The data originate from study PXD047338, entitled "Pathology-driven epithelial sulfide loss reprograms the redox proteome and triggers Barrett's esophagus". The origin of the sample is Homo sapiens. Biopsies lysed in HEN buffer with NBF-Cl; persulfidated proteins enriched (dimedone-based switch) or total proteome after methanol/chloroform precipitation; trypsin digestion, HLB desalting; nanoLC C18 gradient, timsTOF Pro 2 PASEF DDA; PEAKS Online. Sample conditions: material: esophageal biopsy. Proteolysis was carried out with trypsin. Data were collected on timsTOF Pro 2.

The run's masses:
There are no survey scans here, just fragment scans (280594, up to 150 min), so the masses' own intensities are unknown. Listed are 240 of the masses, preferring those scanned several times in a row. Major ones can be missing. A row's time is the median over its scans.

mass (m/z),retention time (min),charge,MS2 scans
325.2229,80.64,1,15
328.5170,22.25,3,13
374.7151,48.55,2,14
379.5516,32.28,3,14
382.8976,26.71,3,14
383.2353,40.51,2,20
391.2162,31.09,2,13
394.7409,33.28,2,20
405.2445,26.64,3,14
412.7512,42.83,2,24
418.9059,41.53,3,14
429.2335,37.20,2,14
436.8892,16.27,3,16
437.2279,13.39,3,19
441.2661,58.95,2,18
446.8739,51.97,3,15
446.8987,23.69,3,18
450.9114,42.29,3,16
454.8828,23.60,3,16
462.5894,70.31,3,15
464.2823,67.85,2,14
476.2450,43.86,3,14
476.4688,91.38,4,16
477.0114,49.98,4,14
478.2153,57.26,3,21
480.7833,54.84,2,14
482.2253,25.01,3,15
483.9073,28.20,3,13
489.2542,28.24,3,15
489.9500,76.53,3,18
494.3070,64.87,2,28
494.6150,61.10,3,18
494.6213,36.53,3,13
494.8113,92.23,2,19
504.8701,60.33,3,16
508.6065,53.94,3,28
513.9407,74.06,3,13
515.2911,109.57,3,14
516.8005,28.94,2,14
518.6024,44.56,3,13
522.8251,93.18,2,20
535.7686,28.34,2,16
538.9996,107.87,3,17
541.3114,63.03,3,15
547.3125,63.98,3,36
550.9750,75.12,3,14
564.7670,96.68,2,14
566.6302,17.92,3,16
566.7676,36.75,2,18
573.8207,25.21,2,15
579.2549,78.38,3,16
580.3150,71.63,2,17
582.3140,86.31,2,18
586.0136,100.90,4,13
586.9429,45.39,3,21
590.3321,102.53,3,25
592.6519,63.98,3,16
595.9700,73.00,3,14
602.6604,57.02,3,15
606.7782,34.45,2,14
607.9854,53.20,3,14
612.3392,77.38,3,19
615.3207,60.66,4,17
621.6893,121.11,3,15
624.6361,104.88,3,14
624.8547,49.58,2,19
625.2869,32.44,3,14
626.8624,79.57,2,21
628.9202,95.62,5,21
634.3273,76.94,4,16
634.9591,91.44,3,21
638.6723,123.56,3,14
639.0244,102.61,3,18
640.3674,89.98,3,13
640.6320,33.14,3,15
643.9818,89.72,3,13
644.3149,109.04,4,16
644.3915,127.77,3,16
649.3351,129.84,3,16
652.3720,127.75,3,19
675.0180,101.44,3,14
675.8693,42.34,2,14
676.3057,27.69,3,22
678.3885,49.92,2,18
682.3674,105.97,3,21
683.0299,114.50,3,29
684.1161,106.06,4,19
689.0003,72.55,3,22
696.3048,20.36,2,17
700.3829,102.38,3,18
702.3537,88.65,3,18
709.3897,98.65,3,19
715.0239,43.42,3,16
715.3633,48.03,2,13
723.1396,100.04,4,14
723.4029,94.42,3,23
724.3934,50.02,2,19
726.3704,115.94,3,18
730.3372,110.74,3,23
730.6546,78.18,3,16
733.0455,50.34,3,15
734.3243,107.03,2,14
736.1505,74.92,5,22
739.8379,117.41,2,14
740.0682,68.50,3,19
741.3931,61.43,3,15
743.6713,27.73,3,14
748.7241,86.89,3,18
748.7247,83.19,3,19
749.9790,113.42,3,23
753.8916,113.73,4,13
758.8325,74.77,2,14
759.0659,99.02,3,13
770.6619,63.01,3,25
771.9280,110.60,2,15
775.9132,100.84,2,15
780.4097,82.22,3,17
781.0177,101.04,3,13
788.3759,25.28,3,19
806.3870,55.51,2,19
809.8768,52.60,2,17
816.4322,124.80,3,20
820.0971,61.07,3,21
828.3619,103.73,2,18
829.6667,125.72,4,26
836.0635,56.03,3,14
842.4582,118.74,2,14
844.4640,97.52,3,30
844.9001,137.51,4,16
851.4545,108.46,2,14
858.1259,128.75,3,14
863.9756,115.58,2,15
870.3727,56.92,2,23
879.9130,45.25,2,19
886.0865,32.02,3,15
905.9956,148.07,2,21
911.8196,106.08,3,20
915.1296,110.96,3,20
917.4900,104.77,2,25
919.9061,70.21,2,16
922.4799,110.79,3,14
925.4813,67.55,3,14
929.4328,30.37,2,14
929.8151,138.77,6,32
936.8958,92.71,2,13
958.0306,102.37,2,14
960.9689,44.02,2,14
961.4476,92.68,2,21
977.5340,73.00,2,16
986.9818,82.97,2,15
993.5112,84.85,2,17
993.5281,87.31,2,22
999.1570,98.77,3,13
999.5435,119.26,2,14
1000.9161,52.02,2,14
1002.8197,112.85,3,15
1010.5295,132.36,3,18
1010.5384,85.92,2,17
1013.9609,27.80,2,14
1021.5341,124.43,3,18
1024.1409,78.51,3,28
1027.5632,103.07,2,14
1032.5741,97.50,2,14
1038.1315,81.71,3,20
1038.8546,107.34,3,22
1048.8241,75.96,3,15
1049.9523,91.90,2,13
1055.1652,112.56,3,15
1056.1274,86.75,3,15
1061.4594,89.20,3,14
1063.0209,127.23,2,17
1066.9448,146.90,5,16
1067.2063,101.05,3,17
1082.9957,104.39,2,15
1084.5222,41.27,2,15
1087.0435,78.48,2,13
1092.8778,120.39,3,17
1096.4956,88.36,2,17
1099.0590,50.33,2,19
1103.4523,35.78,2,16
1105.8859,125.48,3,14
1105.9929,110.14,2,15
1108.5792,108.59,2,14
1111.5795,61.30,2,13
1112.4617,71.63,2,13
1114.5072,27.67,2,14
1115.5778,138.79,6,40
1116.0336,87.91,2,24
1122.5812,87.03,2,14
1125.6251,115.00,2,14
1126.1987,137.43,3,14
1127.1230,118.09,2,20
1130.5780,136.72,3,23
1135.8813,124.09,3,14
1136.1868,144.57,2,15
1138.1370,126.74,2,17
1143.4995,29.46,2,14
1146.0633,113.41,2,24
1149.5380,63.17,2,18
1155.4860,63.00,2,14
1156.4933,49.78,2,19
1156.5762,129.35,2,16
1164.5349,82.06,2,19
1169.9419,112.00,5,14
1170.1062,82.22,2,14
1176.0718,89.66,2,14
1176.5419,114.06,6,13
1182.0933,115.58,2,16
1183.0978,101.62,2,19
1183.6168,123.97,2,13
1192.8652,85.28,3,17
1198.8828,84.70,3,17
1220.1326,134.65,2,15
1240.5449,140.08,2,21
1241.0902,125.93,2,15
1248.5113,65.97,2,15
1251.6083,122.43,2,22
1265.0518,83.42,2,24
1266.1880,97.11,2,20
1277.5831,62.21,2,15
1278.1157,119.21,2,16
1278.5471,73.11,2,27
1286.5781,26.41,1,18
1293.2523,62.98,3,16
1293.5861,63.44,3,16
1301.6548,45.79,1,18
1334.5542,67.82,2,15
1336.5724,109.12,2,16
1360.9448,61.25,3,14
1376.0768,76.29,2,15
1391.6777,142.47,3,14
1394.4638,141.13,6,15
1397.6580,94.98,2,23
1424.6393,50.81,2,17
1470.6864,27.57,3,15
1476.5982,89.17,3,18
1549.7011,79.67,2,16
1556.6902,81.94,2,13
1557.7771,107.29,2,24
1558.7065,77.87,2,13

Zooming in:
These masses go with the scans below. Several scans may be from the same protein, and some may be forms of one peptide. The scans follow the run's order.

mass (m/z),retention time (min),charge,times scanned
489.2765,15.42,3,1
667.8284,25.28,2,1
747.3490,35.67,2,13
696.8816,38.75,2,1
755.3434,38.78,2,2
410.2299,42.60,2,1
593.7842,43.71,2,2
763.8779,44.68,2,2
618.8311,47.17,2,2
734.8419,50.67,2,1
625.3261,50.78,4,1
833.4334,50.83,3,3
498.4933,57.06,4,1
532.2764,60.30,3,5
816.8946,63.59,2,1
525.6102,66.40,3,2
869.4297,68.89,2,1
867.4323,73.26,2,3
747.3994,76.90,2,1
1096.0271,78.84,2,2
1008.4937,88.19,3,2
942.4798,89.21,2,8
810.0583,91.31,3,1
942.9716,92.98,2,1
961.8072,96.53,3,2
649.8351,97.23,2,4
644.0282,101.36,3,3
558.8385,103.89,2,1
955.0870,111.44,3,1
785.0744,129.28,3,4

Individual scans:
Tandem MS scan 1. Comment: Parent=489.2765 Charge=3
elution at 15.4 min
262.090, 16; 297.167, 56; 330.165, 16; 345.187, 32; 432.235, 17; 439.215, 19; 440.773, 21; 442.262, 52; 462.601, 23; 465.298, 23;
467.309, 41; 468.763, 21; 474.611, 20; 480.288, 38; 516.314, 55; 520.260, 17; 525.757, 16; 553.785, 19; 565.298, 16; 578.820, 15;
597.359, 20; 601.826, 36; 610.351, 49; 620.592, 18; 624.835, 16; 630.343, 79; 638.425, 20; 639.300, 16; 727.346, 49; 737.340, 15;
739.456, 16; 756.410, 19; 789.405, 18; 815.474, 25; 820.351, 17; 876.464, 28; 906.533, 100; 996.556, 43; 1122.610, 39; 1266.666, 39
Identified fragments: y6-NH3++ at 297.167, y4 at 442.262, y6 at 610.351, y12-H2O++ at 624.835, y9 at 906.533, y12 at 1266.666
Candidate: AKVNM(+15.99)PAKPAPPTK, 90%

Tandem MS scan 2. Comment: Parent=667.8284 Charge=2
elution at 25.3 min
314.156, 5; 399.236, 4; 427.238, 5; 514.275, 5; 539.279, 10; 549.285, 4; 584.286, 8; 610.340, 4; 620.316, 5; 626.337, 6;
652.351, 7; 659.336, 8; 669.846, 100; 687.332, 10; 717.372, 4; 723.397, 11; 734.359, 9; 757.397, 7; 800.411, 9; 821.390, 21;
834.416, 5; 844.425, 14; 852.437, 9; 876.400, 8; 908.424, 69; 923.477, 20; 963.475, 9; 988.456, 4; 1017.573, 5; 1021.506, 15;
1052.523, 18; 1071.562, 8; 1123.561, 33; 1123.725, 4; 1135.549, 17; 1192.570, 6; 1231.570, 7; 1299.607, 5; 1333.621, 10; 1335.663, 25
Identified fragments: y4 at 549.285, y5 at 620.316, y6 at 734.359, y7-CH4SO at 757.397, y7 at 821.390, y8-CH4SO at 844.425, y8 at 908.424, y9 at 1021.506, y10 at 1135.549
Candidate: AQNISSNANM(+15.99)LR, 99%

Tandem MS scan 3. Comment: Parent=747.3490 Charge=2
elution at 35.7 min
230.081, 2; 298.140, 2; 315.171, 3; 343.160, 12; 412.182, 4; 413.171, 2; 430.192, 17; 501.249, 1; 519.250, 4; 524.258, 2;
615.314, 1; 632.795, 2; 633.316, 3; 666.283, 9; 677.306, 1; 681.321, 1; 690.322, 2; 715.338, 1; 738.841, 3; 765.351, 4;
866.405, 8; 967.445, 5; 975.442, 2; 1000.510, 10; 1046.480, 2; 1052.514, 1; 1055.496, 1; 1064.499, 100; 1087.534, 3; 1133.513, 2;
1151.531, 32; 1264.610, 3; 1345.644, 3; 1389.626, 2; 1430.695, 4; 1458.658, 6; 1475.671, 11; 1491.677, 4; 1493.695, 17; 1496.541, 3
Identified fragments: b3 at 343.160, b4-H2O at 412.182, b4-NH3 at 413.171, b4 at 430.192, y5 at 519.250, y6 at 666.283, y13-H2O++ at 681.321, y13++ at 690.322, p-NH3++ at 738.841, y7 at 765.351, y8 at 866.405, y9 at 967.445, b9 at 975.442, y10-H2O at 1046.480, y10 at 1064.499, y11-CH4SO at 1087.534, y11-H2O at 1133.513, y11 at 1151.531, y12 at 1264.610
Candidate: NDLSPTTVM(+15.99)SEGAR, 99%

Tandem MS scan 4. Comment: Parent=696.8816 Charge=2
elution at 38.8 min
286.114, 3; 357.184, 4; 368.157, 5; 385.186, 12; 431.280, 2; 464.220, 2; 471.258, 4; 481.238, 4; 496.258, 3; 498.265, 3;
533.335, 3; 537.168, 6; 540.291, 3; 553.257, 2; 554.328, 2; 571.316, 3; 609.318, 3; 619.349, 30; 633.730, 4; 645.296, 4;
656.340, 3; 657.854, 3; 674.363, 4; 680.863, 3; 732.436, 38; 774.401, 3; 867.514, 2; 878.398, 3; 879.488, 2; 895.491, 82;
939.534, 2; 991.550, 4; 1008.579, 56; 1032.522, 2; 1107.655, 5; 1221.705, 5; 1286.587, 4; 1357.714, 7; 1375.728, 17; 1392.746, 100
Identified fragments: b3 at 286.114, b4-NH3 at 368.157, b4 at 385.186, y3 at 431.280, b5-NH3 at 481.238, b5 at 498.265, y9++ at 554.328, y5 at 619.349, y6 at 732.436, b7 at 774.401, y7 at 895.491, y8-NH3 at 991.550, y8 at 1008.579, y9 at 1107.655, y10 at 1221.705
Candidate: GNNVLYISTQKR, 99%

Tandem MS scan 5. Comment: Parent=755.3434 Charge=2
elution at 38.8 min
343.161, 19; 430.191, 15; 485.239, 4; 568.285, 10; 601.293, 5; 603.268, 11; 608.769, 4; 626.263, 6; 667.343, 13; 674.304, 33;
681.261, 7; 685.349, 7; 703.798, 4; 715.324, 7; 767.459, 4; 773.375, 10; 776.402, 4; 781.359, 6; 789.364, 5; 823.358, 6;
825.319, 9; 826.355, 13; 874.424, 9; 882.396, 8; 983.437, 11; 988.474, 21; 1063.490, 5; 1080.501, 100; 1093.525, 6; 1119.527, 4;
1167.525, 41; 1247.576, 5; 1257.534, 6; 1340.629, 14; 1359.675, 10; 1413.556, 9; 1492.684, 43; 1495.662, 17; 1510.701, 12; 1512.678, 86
Identified fragments: nothing assigned
Candidate: no confident match

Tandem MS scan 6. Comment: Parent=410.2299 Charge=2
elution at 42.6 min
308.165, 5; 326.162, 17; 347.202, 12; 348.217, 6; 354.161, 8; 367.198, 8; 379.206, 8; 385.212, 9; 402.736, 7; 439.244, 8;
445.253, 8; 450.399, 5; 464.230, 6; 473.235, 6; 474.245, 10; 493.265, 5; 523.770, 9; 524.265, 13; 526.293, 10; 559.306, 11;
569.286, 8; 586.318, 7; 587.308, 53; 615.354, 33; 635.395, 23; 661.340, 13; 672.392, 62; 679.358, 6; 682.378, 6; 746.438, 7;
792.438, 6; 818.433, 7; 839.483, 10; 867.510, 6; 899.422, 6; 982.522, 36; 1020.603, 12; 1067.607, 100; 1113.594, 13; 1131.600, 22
Identified fragments: b4-H2O at 473.235, y5 at 559.306, b5-H2O at 586.318, y6 at 672.392
Candidate: FLTEIS(-18.01)K, 15%; or FLT(-18.01)EISK, 10%; or FLTE(-18.01)ISK, 10%; or something unlisted, 65%
Positional isomers that this scan does not fully resolve.

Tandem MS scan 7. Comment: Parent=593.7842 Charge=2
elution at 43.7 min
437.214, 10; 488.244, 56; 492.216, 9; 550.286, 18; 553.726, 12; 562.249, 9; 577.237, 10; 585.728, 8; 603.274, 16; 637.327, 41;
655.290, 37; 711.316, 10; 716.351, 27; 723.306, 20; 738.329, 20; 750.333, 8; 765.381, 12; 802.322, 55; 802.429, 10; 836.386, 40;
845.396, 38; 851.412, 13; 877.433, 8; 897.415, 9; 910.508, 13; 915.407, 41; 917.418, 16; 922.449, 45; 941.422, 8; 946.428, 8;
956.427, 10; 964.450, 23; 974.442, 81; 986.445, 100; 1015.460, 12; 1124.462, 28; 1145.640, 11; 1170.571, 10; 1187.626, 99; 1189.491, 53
Identified fragments: y5 at 655.290, y6-CH4SO at 738.329, y6 at 802.322, y7-CH4SO at 851.412, y7-H2O at 897.415, y7 at 915.407, y8-CH4SO at 922.449, y8 at 986.445
Candidate: SLALM(+15.99)YESEK, 90%

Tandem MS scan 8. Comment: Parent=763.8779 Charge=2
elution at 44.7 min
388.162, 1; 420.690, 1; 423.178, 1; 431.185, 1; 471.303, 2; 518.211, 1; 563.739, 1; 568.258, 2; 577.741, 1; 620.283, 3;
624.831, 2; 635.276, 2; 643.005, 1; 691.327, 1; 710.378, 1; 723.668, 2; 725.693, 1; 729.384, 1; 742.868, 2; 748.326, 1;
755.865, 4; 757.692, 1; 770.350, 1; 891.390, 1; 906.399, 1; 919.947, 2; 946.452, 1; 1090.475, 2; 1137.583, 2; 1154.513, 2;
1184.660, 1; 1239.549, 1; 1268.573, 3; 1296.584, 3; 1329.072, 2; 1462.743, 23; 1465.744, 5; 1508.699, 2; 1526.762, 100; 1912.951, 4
Identified fragments: b8-H2O++ at 518.211, b9++ at 577.741, y10++ at 624.831, b7 at 906.399, b9-CH4SO at 1090.475, y10-CH4SO at 1184.660, p at 1526.762
Candidate: YDNLRDEM(+15.99)TIIK, 90%

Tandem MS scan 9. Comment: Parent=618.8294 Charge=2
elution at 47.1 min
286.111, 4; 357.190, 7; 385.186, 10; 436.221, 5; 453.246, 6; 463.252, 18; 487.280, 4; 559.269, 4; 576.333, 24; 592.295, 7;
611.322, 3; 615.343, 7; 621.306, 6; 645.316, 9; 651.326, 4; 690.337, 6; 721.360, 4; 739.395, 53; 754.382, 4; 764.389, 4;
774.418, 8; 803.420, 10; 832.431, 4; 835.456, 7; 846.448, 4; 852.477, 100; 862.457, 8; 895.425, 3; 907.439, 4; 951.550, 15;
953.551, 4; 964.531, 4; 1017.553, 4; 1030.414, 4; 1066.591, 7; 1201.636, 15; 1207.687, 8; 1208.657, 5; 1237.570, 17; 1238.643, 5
Against scan 4, the neutral mass is about 156.10 Da lighter. The peaks in common include scan 4's b3, b4 and b7. Moved by the same mass: that scan's y5 to 463.252 (y4 here), y6 to 576.333 (y5 here), y7 to 739.395 (y6 here), y8 to 852.477 (y7 here), y9 to 951.550 (y8 here).
Identified fragments: b3 at 286.111, a4 at 357.190, b4 at 385.186, y4 at 463.252, y5 at 576.333, y6 at 739.395, b7 at 774.418, y7-NH3 at 835.456, y7 at 852.477, y8 at 951.550
Candidate: GNNVLYISTQK, 99%

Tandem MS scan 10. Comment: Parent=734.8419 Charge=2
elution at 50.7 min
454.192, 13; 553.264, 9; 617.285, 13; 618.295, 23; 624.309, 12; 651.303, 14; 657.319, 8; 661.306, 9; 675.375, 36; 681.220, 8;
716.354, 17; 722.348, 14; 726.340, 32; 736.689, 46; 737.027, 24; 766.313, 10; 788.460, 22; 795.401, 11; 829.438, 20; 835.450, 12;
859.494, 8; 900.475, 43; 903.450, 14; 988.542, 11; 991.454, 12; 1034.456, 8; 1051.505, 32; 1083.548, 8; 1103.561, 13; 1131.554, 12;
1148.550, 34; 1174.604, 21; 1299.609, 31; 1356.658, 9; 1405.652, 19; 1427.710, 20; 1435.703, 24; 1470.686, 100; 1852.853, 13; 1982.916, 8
Identified fragments: y7 at 675.375, b6 at 681.220, y8 at 788.460, y9 at 859.494, y10 at 988.542, y11 at 1103.561, y12 at 1174.604
Candidate: M(+15.99)M(+15.99)ADEALGSGLVSR, 90%
Probably mixed in: VGAENVAIVEPSER (2+), giving y5 at 617.285, y6 at 716.354, y7 at 829.438, y8 at 900.475

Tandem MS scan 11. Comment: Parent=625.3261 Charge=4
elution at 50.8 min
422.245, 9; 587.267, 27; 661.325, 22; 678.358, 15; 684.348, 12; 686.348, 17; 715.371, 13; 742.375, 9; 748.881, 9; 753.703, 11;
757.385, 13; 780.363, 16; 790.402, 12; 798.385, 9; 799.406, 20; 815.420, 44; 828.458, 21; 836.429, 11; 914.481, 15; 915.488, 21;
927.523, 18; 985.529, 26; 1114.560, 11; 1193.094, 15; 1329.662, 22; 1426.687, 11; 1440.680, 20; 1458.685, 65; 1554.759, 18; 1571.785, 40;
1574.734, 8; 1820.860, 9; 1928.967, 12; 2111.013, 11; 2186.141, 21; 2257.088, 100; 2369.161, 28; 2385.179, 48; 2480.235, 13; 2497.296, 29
Identified fragments: y3 at 422.245, y5-NH3 at 661.325, y5 at 678.358, b12-NH3++ at 684.348, y17+++ at 686.348, b13-NH3++ at 748.881, b13++ at 757.385, y6-NH3 at 798.385, y6 at 815.420, b7 at 828.458, y7 at 914.481, b8 at 927.523, y8 at 985.529, y9 at 1114.560, y20++ at 1193.094, y11 at 1329.662, y12-H2O at 1440.680, y12 at 1458.685, y13-NH3 at 1554.759, y13 at 1571.785, y19 at 2257.088, y20 at 2385.179
Candidate: IKAEEKEVIENTEAVHQQFQK, 99%

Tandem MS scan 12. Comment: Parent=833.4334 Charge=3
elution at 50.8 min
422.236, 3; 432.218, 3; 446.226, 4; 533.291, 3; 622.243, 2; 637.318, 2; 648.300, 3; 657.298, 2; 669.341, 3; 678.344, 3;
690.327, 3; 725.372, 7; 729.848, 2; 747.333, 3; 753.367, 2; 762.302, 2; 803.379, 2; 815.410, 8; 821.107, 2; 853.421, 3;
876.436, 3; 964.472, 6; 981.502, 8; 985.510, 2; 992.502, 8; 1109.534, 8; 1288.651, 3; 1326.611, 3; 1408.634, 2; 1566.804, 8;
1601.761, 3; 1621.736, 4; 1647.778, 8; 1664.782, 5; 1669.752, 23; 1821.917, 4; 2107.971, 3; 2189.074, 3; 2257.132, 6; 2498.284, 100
The same neutral mass as scan 11, in a different charge state and at about the same time. The peaks in common include that scan's y3, y5, y6 and y8.
Identified fragments: y3 at 422.236, y5 at 678.344, y12++ at 729.848, y6 at 815.410, y16++ at 964.472, y8 at 985.510, b14-H2O at 1566.804, p at 2498.284
Candidate: IKAEEKEVIENTEAVHQQFQK, 90%

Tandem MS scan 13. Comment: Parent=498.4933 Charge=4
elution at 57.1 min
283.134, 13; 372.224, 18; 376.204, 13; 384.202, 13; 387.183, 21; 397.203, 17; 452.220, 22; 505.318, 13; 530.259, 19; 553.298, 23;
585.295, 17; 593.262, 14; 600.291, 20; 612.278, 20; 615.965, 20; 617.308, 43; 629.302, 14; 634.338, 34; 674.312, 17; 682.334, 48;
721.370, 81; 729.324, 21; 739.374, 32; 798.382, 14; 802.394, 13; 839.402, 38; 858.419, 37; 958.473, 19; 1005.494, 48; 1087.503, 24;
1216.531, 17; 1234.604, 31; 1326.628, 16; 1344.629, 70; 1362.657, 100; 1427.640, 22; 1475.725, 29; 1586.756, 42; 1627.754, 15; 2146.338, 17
Identified fragments: b4-H2O at 283.134, int(VFH) at 384.202, int(EKE) at 387.183, y10++ at 617.308, y5 at 634.338, y6 at 721.370, y13++ at 802.394, y7 at 858.419, y17-H2O++ at 958.473, y8 at 1005.494, y11-H2O at 1344.629, y11 at 1362.657, y12 at 1475.725, y13-NH3 at 1586.756
Candidate: GATASQLEEVFHSEKETK, 90%

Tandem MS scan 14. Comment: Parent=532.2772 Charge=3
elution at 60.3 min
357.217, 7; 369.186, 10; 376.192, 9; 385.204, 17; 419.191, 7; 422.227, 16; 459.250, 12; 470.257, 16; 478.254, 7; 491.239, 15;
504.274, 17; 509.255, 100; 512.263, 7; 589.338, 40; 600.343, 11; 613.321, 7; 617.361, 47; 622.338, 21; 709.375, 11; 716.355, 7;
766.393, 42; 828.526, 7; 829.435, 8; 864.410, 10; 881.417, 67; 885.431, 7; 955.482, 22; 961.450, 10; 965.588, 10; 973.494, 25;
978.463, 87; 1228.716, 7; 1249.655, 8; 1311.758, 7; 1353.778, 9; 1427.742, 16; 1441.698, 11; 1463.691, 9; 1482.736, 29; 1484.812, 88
Identified fragments: b3 at 357.217, y4 at 422.227, b9-H2O++ at 478.254, y5-H2O at 491.239, y5 at 509.255, b5-NH3 at 600.343, b5 at 617.361, y6 at 622.338, y7 at 709.375, b14-NH3++ at 716.355, y8 at 766.393, b7 at 829.435, y9-NH3 at 864.410, y9 at 881.417, b9-H2O at 955.482, y10-NH3 at 961.450, b9 at 973.494, y10 at 978.463
Candidate: IKDLFPDGSISSSTK, 98%

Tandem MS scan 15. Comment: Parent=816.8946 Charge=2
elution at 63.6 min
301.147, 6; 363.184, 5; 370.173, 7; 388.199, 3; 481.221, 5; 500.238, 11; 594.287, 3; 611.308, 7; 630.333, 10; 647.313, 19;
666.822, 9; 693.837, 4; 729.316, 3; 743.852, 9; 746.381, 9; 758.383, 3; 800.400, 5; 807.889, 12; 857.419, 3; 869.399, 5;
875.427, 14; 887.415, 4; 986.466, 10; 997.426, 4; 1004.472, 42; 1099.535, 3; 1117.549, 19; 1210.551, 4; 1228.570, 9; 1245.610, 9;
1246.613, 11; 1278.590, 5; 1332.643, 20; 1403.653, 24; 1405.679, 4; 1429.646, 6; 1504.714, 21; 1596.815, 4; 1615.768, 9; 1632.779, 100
Against scan 13, this peptide measures about 358.17 Da lighter. Moved by the same mass: scan 13's y7 to 500.238 (y4 here), y8 to 647.313 (y5 here), y11 to 1004.472 (y8 here), y12 to 1117.549 (y9 here).
Identified fragments: b4 at 301.147, y3 at 363.184, b5-H2O at 370.173, y4 at 500.238, b7-H2O at 611.308, y5 at 647.313, y11++ at 666.822, y12-NH3++ at 693.837, b14++ at 743.852, y6 at 746.381, b8 at 758.383, p-H2O++ at 807.889, y7-H2O at 857.419, b9-H2O at 869.399, y7 at 875.427, b9 at 887.415, b10 at 986.466, y8 at 1004.472, y9-H2O at 1099.535, y9 at 1117.549, y10-NH3 at 1228.570, y10 at 1245.610, y10 isotope at 1246.613, y11 at 1332.643, y12 at 1403.653, y13 at 1504.714, p at 1632.779
Candidate: GATASQLEEVFHSEK, 99%

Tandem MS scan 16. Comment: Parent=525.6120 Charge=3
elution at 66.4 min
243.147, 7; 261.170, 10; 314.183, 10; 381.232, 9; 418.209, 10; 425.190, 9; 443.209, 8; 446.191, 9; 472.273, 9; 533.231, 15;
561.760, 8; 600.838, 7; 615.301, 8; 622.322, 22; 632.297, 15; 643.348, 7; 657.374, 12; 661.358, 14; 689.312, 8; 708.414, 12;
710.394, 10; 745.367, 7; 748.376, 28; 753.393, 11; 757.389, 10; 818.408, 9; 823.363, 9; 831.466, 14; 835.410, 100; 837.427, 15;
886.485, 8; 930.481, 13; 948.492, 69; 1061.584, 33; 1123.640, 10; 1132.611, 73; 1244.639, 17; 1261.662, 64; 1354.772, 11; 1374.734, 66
Identified fragments: y8++ at 418.209, b4 at 443.209, y12-H2O++ at 622.322, y6 at 661.358, y7 at 748.376, y8 at 835.410, y9-H2O at 930.481, y9 at 948.492, y10 at 1061.584, y11 at 1132.611, y12-NH3 at 1244.639, y12 at 1261.662, y13 at 1374.734
Candidate: AELEALLSSKDDVGK, 99%

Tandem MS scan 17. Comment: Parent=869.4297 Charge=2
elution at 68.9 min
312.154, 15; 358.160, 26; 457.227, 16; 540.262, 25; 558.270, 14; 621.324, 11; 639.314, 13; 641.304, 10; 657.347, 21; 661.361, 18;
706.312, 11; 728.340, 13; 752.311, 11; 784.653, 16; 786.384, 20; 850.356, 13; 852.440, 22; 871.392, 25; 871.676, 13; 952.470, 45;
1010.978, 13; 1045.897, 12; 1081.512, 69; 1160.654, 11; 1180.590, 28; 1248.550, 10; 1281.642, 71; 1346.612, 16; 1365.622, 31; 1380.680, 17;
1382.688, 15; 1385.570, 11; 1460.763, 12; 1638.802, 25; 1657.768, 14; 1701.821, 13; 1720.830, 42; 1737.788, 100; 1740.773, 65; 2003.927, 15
Identified fragments: b3 at 358.160, b4 at 457.227, b5-H2O at 540.262, b5 at 558.270, b6 at 657.347, y6 at 661.361, b7 at 786.384, y8 at 952.470, y9 at 1081.512, y10 at 1180.590, y11 at 1281.642, y12 at 1380.680
Candidate: EEVVTVETW(+3.99)QEGSLK, 40%; or something unlisted, 60%

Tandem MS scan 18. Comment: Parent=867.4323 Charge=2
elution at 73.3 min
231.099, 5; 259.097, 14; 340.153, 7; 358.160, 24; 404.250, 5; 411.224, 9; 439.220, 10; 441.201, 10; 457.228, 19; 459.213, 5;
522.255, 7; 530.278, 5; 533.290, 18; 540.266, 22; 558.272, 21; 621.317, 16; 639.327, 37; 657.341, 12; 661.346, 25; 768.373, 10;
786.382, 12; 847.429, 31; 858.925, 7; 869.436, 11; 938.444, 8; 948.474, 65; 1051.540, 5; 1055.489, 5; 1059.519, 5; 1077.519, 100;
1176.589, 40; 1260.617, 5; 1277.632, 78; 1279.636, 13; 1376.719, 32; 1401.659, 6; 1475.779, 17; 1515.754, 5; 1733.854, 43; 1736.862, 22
Identified fragments: a2 at 231.099, b2 at 259.097, b3-H2O at 340.153, b3 at 358.160, y4 at 404.250, b4-H2O at 439.220, b4 at 457.228, a5 at 530.278, y5 at 533.290, b5-H2O at 540.266, b5 at 558.272, y11++ at 639.327, b6 at 657.341, y6 at 661.346, b7-H2O at 768.373, b7 at 786.382, y7 at 847.429, p-NH3++ at 858.925, b8-H2O at 869.436, y8 at 948.474, b9-H2O at 1055.489, y9-H2O at 1059.519, y9 at 1077.519, y10 at 1176.589, y11-NH3 at 1260.617, y11 at 1277.632, y12 at 1376.719, y13 at 1475.779, p at 1733.854
Candidate: EEVVTVETWQEGSLK, 99%

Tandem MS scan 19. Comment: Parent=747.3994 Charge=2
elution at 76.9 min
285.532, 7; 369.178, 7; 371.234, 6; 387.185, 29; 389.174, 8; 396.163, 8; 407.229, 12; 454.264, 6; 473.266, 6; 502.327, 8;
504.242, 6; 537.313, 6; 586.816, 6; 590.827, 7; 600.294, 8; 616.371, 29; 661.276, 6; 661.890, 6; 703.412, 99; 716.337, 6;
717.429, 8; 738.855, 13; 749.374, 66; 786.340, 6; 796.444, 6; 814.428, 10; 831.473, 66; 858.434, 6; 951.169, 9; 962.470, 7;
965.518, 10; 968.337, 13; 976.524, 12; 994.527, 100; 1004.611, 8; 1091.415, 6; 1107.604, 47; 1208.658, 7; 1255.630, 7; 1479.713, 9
Identified fragments: b4-H2O at 369.178, b4 at 387.185, y7-H2O++ at 407.229, y4 at 502.327, y5 at 616.371, y6 at 703.412, y7-NH3 at 814.428, y7 at 831.473, y8-H2O at 976.524, y8 at 994.527, y9 at 1107.604, y10 at 1208.658
Candidate: GDLTLYQSNTILR, 99%

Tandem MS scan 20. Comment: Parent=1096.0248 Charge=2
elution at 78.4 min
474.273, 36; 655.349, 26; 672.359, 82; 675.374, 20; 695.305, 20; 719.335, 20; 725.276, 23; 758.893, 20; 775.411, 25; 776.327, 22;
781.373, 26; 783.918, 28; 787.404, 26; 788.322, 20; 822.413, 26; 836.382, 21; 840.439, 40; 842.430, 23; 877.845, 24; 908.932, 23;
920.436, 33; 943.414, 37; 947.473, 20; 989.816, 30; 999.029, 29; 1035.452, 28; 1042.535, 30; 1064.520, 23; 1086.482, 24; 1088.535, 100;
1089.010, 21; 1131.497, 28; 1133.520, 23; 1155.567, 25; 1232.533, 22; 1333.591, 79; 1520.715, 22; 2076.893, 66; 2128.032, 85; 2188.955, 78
Identified fragments: b6 at 672.359, b8-H2O at 840.439, y7 at 943.414, b10-H2O at 1042.535, y9 at 1131.497, y10 at 1232.533, y11 at 1333.591
Candidate: TLSEQLSVTTSTYTM(+15.99)EVER, 90%

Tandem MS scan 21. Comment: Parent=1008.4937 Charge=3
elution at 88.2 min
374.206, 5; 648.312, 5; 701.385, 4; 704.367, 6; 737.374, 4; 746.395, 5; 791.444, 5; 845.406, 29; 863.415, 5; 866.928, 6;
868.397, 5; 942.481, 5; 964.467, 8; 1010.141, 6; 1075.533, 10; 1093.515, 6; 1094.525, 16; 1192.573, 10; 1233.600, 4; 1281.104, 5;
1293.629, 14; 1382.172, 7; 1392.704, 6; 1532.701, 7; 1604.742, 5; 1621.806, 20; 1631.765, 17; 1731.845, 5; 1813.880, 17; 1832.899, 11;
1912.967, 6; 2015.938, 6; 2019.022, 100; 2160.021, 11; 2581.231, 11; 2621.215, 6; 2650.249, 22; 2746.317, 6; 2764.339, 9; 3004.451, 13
Identified fragments: b3 at 374.206, y13-H2O++ at 737.374, y13++ at 746.395, y7-H2O at 845.406, y7 at 863.415, y15-NH3++ at 866.928, y8 at 964.467, y9 at 1093.515, y10 at 1192.573, y22-H2O++ at 1281.104, y11 at 1293.629, y24++ at 1382.172, y12 at 1392.704, b13 at 1532.701, b14 at 1631.765, y15-H2O at 1731.845, b16-H2O at 1813.880, b17-H2O at 1912.967, y23 at 2650.249
Candidate: M(+15.99)LLADQGQSWKEEVVTVETW(+15.99)QEGSLK, 35%; or something unlisted, 65%

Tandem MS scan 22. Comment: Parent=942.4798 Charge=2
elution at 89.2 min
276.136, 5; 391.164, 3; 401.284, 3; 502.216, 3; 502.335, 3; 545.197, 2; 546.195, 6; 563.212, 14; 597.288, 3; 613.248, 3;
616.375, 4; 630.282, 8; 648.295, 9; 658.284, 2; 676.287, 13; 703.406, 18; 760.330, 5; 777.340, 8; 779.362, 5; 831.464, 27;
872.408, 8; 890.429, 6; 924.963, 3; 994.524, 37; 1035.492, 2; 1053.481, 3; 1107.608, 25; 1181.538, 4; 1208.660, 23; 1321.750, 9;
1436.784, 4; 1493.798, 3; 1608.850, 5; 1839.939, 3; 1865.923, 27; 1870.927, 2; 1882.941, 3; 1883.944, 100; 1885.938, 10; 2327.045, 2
Against scan 19, this peptide measures about 390.16 Da heavier. Shared peaks include that scan's y4, y5, y6, y7, y8, y9 and y10. Shifted by that mass: that scan's b4 to 777.340 (b7 here).
Identified fragments: b2 at 276.136, b3 at 391.164, y3 at 401.284, y4 at 502.335, b5-H2O at 545.197, b5 at 563.212, y5 at 616.375, a6 at 648.295, b6-H2O at 658.284, b6 at 676.287, y6 at 703.406, b7-NH3 at 760.330, b7 at 777.340, y7 at 831.464, b8-H2O at 872.408, b8 at 890.429, y8 at 994.524, b9-H2O at 1035.492, b9 at 1053.481, y9 at 1107.608, b10 at 1181.538, y10 at 1208.660, y11 at 1321.750, y12 at 1436.784, y13 at 1493.798, y14 at 1608.850, p at 1883.944
Candidate: FQDGDLTLYQSNTILR, 99%

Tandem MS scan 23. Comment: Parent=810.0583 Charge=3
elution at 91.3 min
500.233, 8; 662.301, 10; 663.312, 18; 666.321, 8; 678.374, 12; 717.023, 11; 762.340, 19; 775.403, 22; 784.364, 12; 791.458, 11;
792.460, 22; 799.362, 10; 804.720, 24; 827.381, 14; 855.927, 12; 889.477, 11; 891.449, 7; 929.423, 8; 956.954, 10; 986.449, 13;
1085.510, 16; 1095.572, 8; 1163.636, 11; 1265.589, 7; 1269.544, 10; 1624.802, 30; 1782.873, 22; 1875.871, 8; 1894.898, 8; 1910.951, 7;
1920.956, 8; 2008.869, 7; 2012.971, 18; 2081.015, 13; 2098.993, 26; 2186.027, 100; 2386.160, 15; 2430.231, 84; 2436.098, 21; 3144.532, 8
Identified fragments: b5-H2O at 500.233, y5 at 662.301, y11++ at 666.321, b14-NH3++ at 762.340, y6 at 775.403, b15++ at 827.381, y14++ at 855.927, y15++ at 891.449, b12-H2O at 1265.589, b17 at 1894.898, y18-H2O at 2081.015, y18 at 2098.993, y19 at 2186.027
Candidate: ELSSTEAQ(+0.98)LHDAQELLQEETR, 30%; or ELSSTEAQLHDAQ(+0.98)ELLQEETR, 20%; or something unlisted, 50%
Positional isomers that this scan does not fully resolve.

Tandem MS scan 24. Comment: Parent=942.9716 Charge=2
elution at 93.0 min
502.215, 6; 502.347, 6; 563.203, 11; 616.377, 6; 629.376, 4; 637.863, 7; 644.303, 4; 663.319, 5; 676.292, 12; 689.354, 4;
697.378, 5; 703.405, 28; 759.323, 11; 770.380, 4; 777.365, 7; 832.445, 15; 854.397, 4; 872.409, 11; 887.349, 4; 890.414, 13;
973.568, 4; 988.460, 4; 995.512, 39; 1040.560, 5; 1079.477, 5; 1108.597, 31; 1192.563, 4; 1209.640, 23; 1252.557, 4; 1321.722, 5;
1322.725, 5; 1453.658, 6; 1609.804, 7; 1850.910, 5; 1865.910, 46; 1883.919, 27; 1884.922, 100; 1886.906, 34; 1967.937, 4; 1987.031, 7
Compared with scan 22, the neutral mass is about 0.98 Da heavier. Recurring here: scan 22's b5, b6, b8, y5 and y6. Moved by the same mass: that scan's y7 to 832.445, y8 to 995.512, y9 to 1108.597, y10 to 1209.640, y11 to 1322.725.
Identified fragments: b5 at 563.203, y5 at 616.377, b6 at 676.292, y6 at 703.405, b7-H2O at 759.323, y7 at 832.445, b8-H2O at 872.409, b8 at 890.414, y8 at 995.512, y9 at 1108.597, y10 at 1209.640, y11 at 1322.725, y14 at 1609.804, p at 1884.922
Candidate: FQDGDLTLYQ(+0.98)SNTILR, 99%

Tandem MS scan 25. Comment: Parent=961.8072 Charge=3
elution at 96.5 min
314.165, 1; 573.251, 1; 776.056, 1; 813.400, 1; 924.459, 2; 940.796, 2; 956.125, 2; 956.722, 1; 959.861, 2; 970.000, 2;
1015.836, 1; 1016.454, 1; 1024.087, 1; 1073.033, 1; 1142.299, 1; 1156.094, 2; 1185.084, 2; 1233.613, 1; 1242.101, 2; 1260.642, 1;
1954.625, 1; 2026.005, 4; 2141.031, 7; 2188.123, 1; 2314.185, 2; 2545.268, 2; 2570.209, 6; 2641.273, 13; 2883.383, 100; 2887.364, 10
Identified fragments: b3 at 314.165, b6 at 573.251, p-NH3+++ at 956.125, y19++ at 970.000, b11 at 1016.454, y23++ at 1156.094, y25-NH3++ at 1233.613, y25++ at 1242.101, y20 at 2026.005, y21 at 2141.031, y26 at 2570.209, y27 at 2641.273, p at 2883.383
Candidate: LEASDGGLDSAELAAELGM(+15.99)EHQAVVGAVK, 90%

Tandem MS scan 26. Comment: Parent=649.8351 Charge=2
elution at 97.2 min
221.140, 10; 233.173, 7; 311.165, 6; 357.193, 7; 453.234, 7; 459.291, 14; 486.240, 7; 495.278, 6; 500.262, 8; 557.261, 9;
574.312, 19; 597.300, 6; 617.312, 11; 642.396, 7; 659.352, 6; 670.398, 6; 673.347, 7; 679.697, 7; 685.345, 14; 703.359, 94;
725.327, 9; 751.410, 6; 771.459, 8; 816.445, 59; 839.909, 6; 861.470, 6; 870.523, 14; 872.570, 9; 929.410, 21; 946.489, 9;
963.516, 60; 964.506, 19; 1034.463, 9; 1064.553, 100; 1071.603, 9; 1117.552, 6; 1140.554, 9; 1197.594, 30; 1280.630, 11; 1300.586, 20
Identified fragments: y4 at 459.291, y5 at 574.312, y6-H2O at 685.345, y6 at 703.359, y7 at 816.445, y8-NH3 at 946.489, y8 at 963.516, y9 at 1064.553
Candidate: SFTFLEDLQAK, 99%

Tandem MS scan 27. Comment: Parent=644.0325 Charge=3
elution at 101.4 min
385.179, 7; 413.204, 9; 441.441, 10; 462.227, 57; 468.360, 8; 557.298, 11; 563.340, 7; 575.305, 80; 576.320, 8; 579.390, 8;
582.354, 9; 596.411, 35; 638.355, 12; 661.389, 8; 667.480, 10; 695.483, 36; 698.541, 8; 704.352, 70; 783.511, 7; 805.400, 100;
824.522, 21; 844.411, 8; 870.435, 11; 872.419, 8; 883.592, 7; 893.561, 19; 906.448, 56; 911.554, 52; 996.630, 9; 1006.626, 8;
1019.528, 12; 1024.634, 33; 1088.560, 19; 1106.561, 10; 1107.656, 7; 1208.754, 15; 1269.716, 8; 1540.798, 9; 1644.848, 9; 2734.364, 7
Identified fragments: y4 at 462.227, b4 at 468.360, y5-H2O at 557.298, b10++ at 563.340, y5 at 575.305, b5-NH3 at 579.390, b5 at 596.411, p-NH3+++ at 638.355, a6 at 667.480, b6 at 695.483, y6 at 704.352, y7 at 805.400, b7 at 824.522, y8 at 906.448, b8 at 911.554, b9-H2O at 1006.626, y9 at 1019.528, b9 at 1024.634, y10-H2O at 1088.560, y10 at 1106.561, b10-H2O at 1107.656
Candidate: KLLLQVESLTTELSAER, 99%

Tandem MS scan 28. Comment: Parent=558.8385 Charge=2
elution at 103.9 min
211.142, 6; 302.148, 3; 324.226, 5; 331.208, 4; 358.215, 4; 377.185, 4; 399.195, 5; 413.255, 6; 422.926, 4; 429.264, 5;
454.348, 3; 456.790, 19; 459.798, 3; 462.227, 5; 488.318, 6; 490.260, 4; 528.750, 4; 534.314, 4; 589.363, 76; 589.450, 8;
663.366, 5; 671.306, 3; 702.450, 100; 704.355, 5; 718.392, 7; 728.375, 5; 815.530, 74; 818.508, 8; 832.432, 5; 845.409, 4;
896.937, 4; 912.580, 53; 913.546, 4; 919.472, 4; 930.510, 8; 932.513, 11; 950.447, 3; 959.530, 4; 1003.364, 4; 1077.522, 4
Identified fragments: int(PL) at 211.142, b3 at 302.148, int(PLI) at 324.226, y8++ at 456.790, y4 at 488.318, y5 at 589.363, y6 at 702.450, y7 at 815.530, y8 at 912.580
Candidate: GFPLITITVR, 99%

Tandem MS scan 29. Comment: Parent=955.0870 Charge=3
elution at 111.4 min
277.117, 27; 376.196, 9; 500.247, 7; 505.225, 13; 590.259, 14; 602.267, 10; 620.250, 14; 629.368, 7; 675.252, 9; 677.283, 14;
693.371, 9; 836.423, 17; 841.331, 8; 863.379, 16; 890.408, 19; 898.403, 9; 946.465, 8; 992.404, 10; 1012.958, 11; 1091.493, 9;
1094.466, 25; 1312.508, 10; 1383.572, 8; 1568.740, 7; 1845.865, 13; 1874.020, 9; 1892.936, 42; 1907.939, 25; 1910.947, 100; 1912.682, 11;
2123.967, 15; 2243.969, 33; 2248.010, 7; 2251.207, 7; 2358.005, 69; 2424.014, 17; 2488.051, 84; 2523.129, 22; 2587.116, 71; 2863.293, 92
Identified fragments: b2 at 277.117, y4 at 500.247, b4 at 505.225, b5 at 620.250, b6 at 677.283, y8 at 890.408, y17++ at 898.403, y10 at 1094.466, y12 at 1312.508, y13 at 1383.572, y21 at 2243.969, y23 at 2488.051, y24-CH4SO at 2523.129, y24 at 2587.116
Candidate: FEVEDGYDLEAVLAAM(+15.99)GM(+15.99)GDAFSEHK, 90%

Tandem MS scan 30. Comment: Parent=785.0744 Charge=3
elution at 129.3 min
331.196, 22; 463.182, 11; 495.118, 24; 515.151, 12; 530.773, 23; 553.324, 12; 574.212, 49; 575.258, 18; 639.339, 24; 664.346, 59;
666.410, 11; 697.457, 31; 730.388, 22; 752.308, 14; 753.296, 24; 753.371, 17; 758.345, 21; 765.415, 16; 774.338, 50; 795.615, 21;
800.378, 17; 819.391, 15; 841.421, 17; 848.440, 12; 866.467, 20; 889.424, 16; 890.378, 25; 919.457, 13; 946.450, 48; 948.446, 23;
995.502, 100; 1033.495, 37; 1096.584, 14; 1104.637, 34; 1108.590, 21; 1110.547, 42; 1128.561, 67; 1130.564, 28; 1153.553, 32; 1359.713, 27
Identified fragments: y3 at 331.196, int(DM(+15.99)LS) at 463.182, y12-NH3++ at 639.339, y7 at 765.415, b7-H2O at 800.378, y8-H2O at 848.440, y8 at 866.467, b8 at 889.424, b9 at 946.450, y9 at 995.502, y10 at 1108.590, b11-H2O at 1128.561
Candidate: LIDM(+15.99)LSEAGLSVIETTSFVSPK, 90%

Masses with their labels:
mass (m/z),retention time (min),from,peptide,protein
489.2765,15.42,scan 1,AKVNM(+15.99)PAKPAPPTK,CKAP5
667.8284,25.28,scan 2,AQNISSNANM(+15.99)LR,CKAP5
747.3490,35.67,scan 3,NDLSPTTVM(+15.99)SEGAR,BLVRB
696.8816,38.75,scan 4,GNNVLYISTQKR,LSM6
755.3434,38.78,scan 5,unknown,-
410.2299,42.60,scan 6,FLTEIS(-18.01)K (only a guess),"SERPINB13, if the peptide is right"
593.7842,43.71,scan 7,SLALM(+15.99)YESEK,SNAP29
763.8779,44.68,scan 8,YDNLRDEM(+15.99)TIIK,MYO5B
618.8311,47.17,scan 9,GNNVLYISTQK,LSM6
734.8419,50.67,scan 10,M(+15.99)M(+15.99)ADEALGSGLVSR,ECH1
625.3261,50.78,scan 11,IKAEEKEVIENTEAVHQQFQK,SERPINB13
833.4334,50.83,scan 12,IKAEEKEVIENTEAVHQQFQK,SERPINB13
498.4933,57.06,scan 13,GATASQLEEVFHSEKETK,SERPINB13
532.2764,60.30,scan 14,IKDLFPDGSISSSTK,SERPINB13
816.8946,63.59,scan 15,GATASQLEEVFHSEK,SERPINB13
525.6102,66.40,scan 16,AELEALLSSKDDVGK,MYH14
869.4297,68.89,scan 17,EEVVTVETW(+3.99)QEGSLK (only a guess),"GSTP1, if the peptide is right"
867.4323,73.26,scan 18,EEVVTVETWQEGSLK,GSTP1
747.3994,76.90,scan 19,GDLTLYQSNTILR,GSTP1
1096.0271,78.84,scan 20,TLSEQLSVTTSTYTM(+15.99)EVER,MYO5B
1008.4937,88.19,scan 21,M(+15.99)LLADQGQSWKEEVVTVETW(+15.99)QEGSLK (only a guess),"GSTP1, if the peptide is right"
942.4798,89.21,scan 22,FQDGDLTLYQSNTILR,GSTP1
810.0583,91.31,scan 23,ELSSTEAQ(+0.98)LHDAQELLQEETR (only a guess),"MYH14, if the peptide is right"
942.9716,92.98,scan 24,FQDGDLTLYQ(+0.98)SNTILR,GSTP1
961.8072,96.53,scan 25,LEASDGGLDSAELAAELGM(+15.99)EHQAVVGAVK,FARSA
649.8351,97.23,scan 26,SFTFLEDLQAK,SERPINB13
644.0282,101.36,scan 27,KLLLQVESLTTELSAER,MYH14
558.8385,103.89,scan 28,GFPLITITVR,ERAP1
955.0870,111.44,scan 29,FEVEDGYDLEAVLAAM(+15.99)GM(+15.99)GDAFSEHK,SERPINB13
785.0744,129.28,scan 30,LIDM(+15.99)LSEAGLSVIETTSFVSPK,HMGCL

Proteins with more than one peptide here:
- Scans 1 and 2: 2 peptides of Cytoskeleton-associated protein 5 (CKAP5, Q14008). These scans cover residues 1076-1089 and 1442-1453 of its 2032 residues.
- Scans 4 and 9: 2 peptides of U6 snRNA-associated Sm-like protein LSm6 (LSM6, P62312). These scans cover residues 67-78 of its 80 residues.
- Scans 8 and 20: 2 peptides of Unconventional myosin-Vb (MYO5B, Q9ULV0). These scans cover residues 943-961 and 1081-1092 of its 1848 residues.
- Scans 11, 12, 13, 14, 15, 26 and 29: 6 peptides of Serpin B13 (SERPINB13, Q9UIV8). These scans cover residues 47-64, 68-88, 160-174, 221-231 and 288-313 of its 391 residues. Scan 6 may belong here too.
- Scans 16 and 27: 2 peptides of Myosin-14 (MYH14, Q7Z406). These scans cover residues 1528-1542 and 1778-1794 of its 1995 residues. Scan 23 may belong here too.
- Scans 18, 19, 22 and 24: 3 peptides of Glutathione S-transferase P (GSTP1, P09211). These scans cover residues 31-45 and 56-71 of its 210 residues. Scans 17 and 21 may belong here too.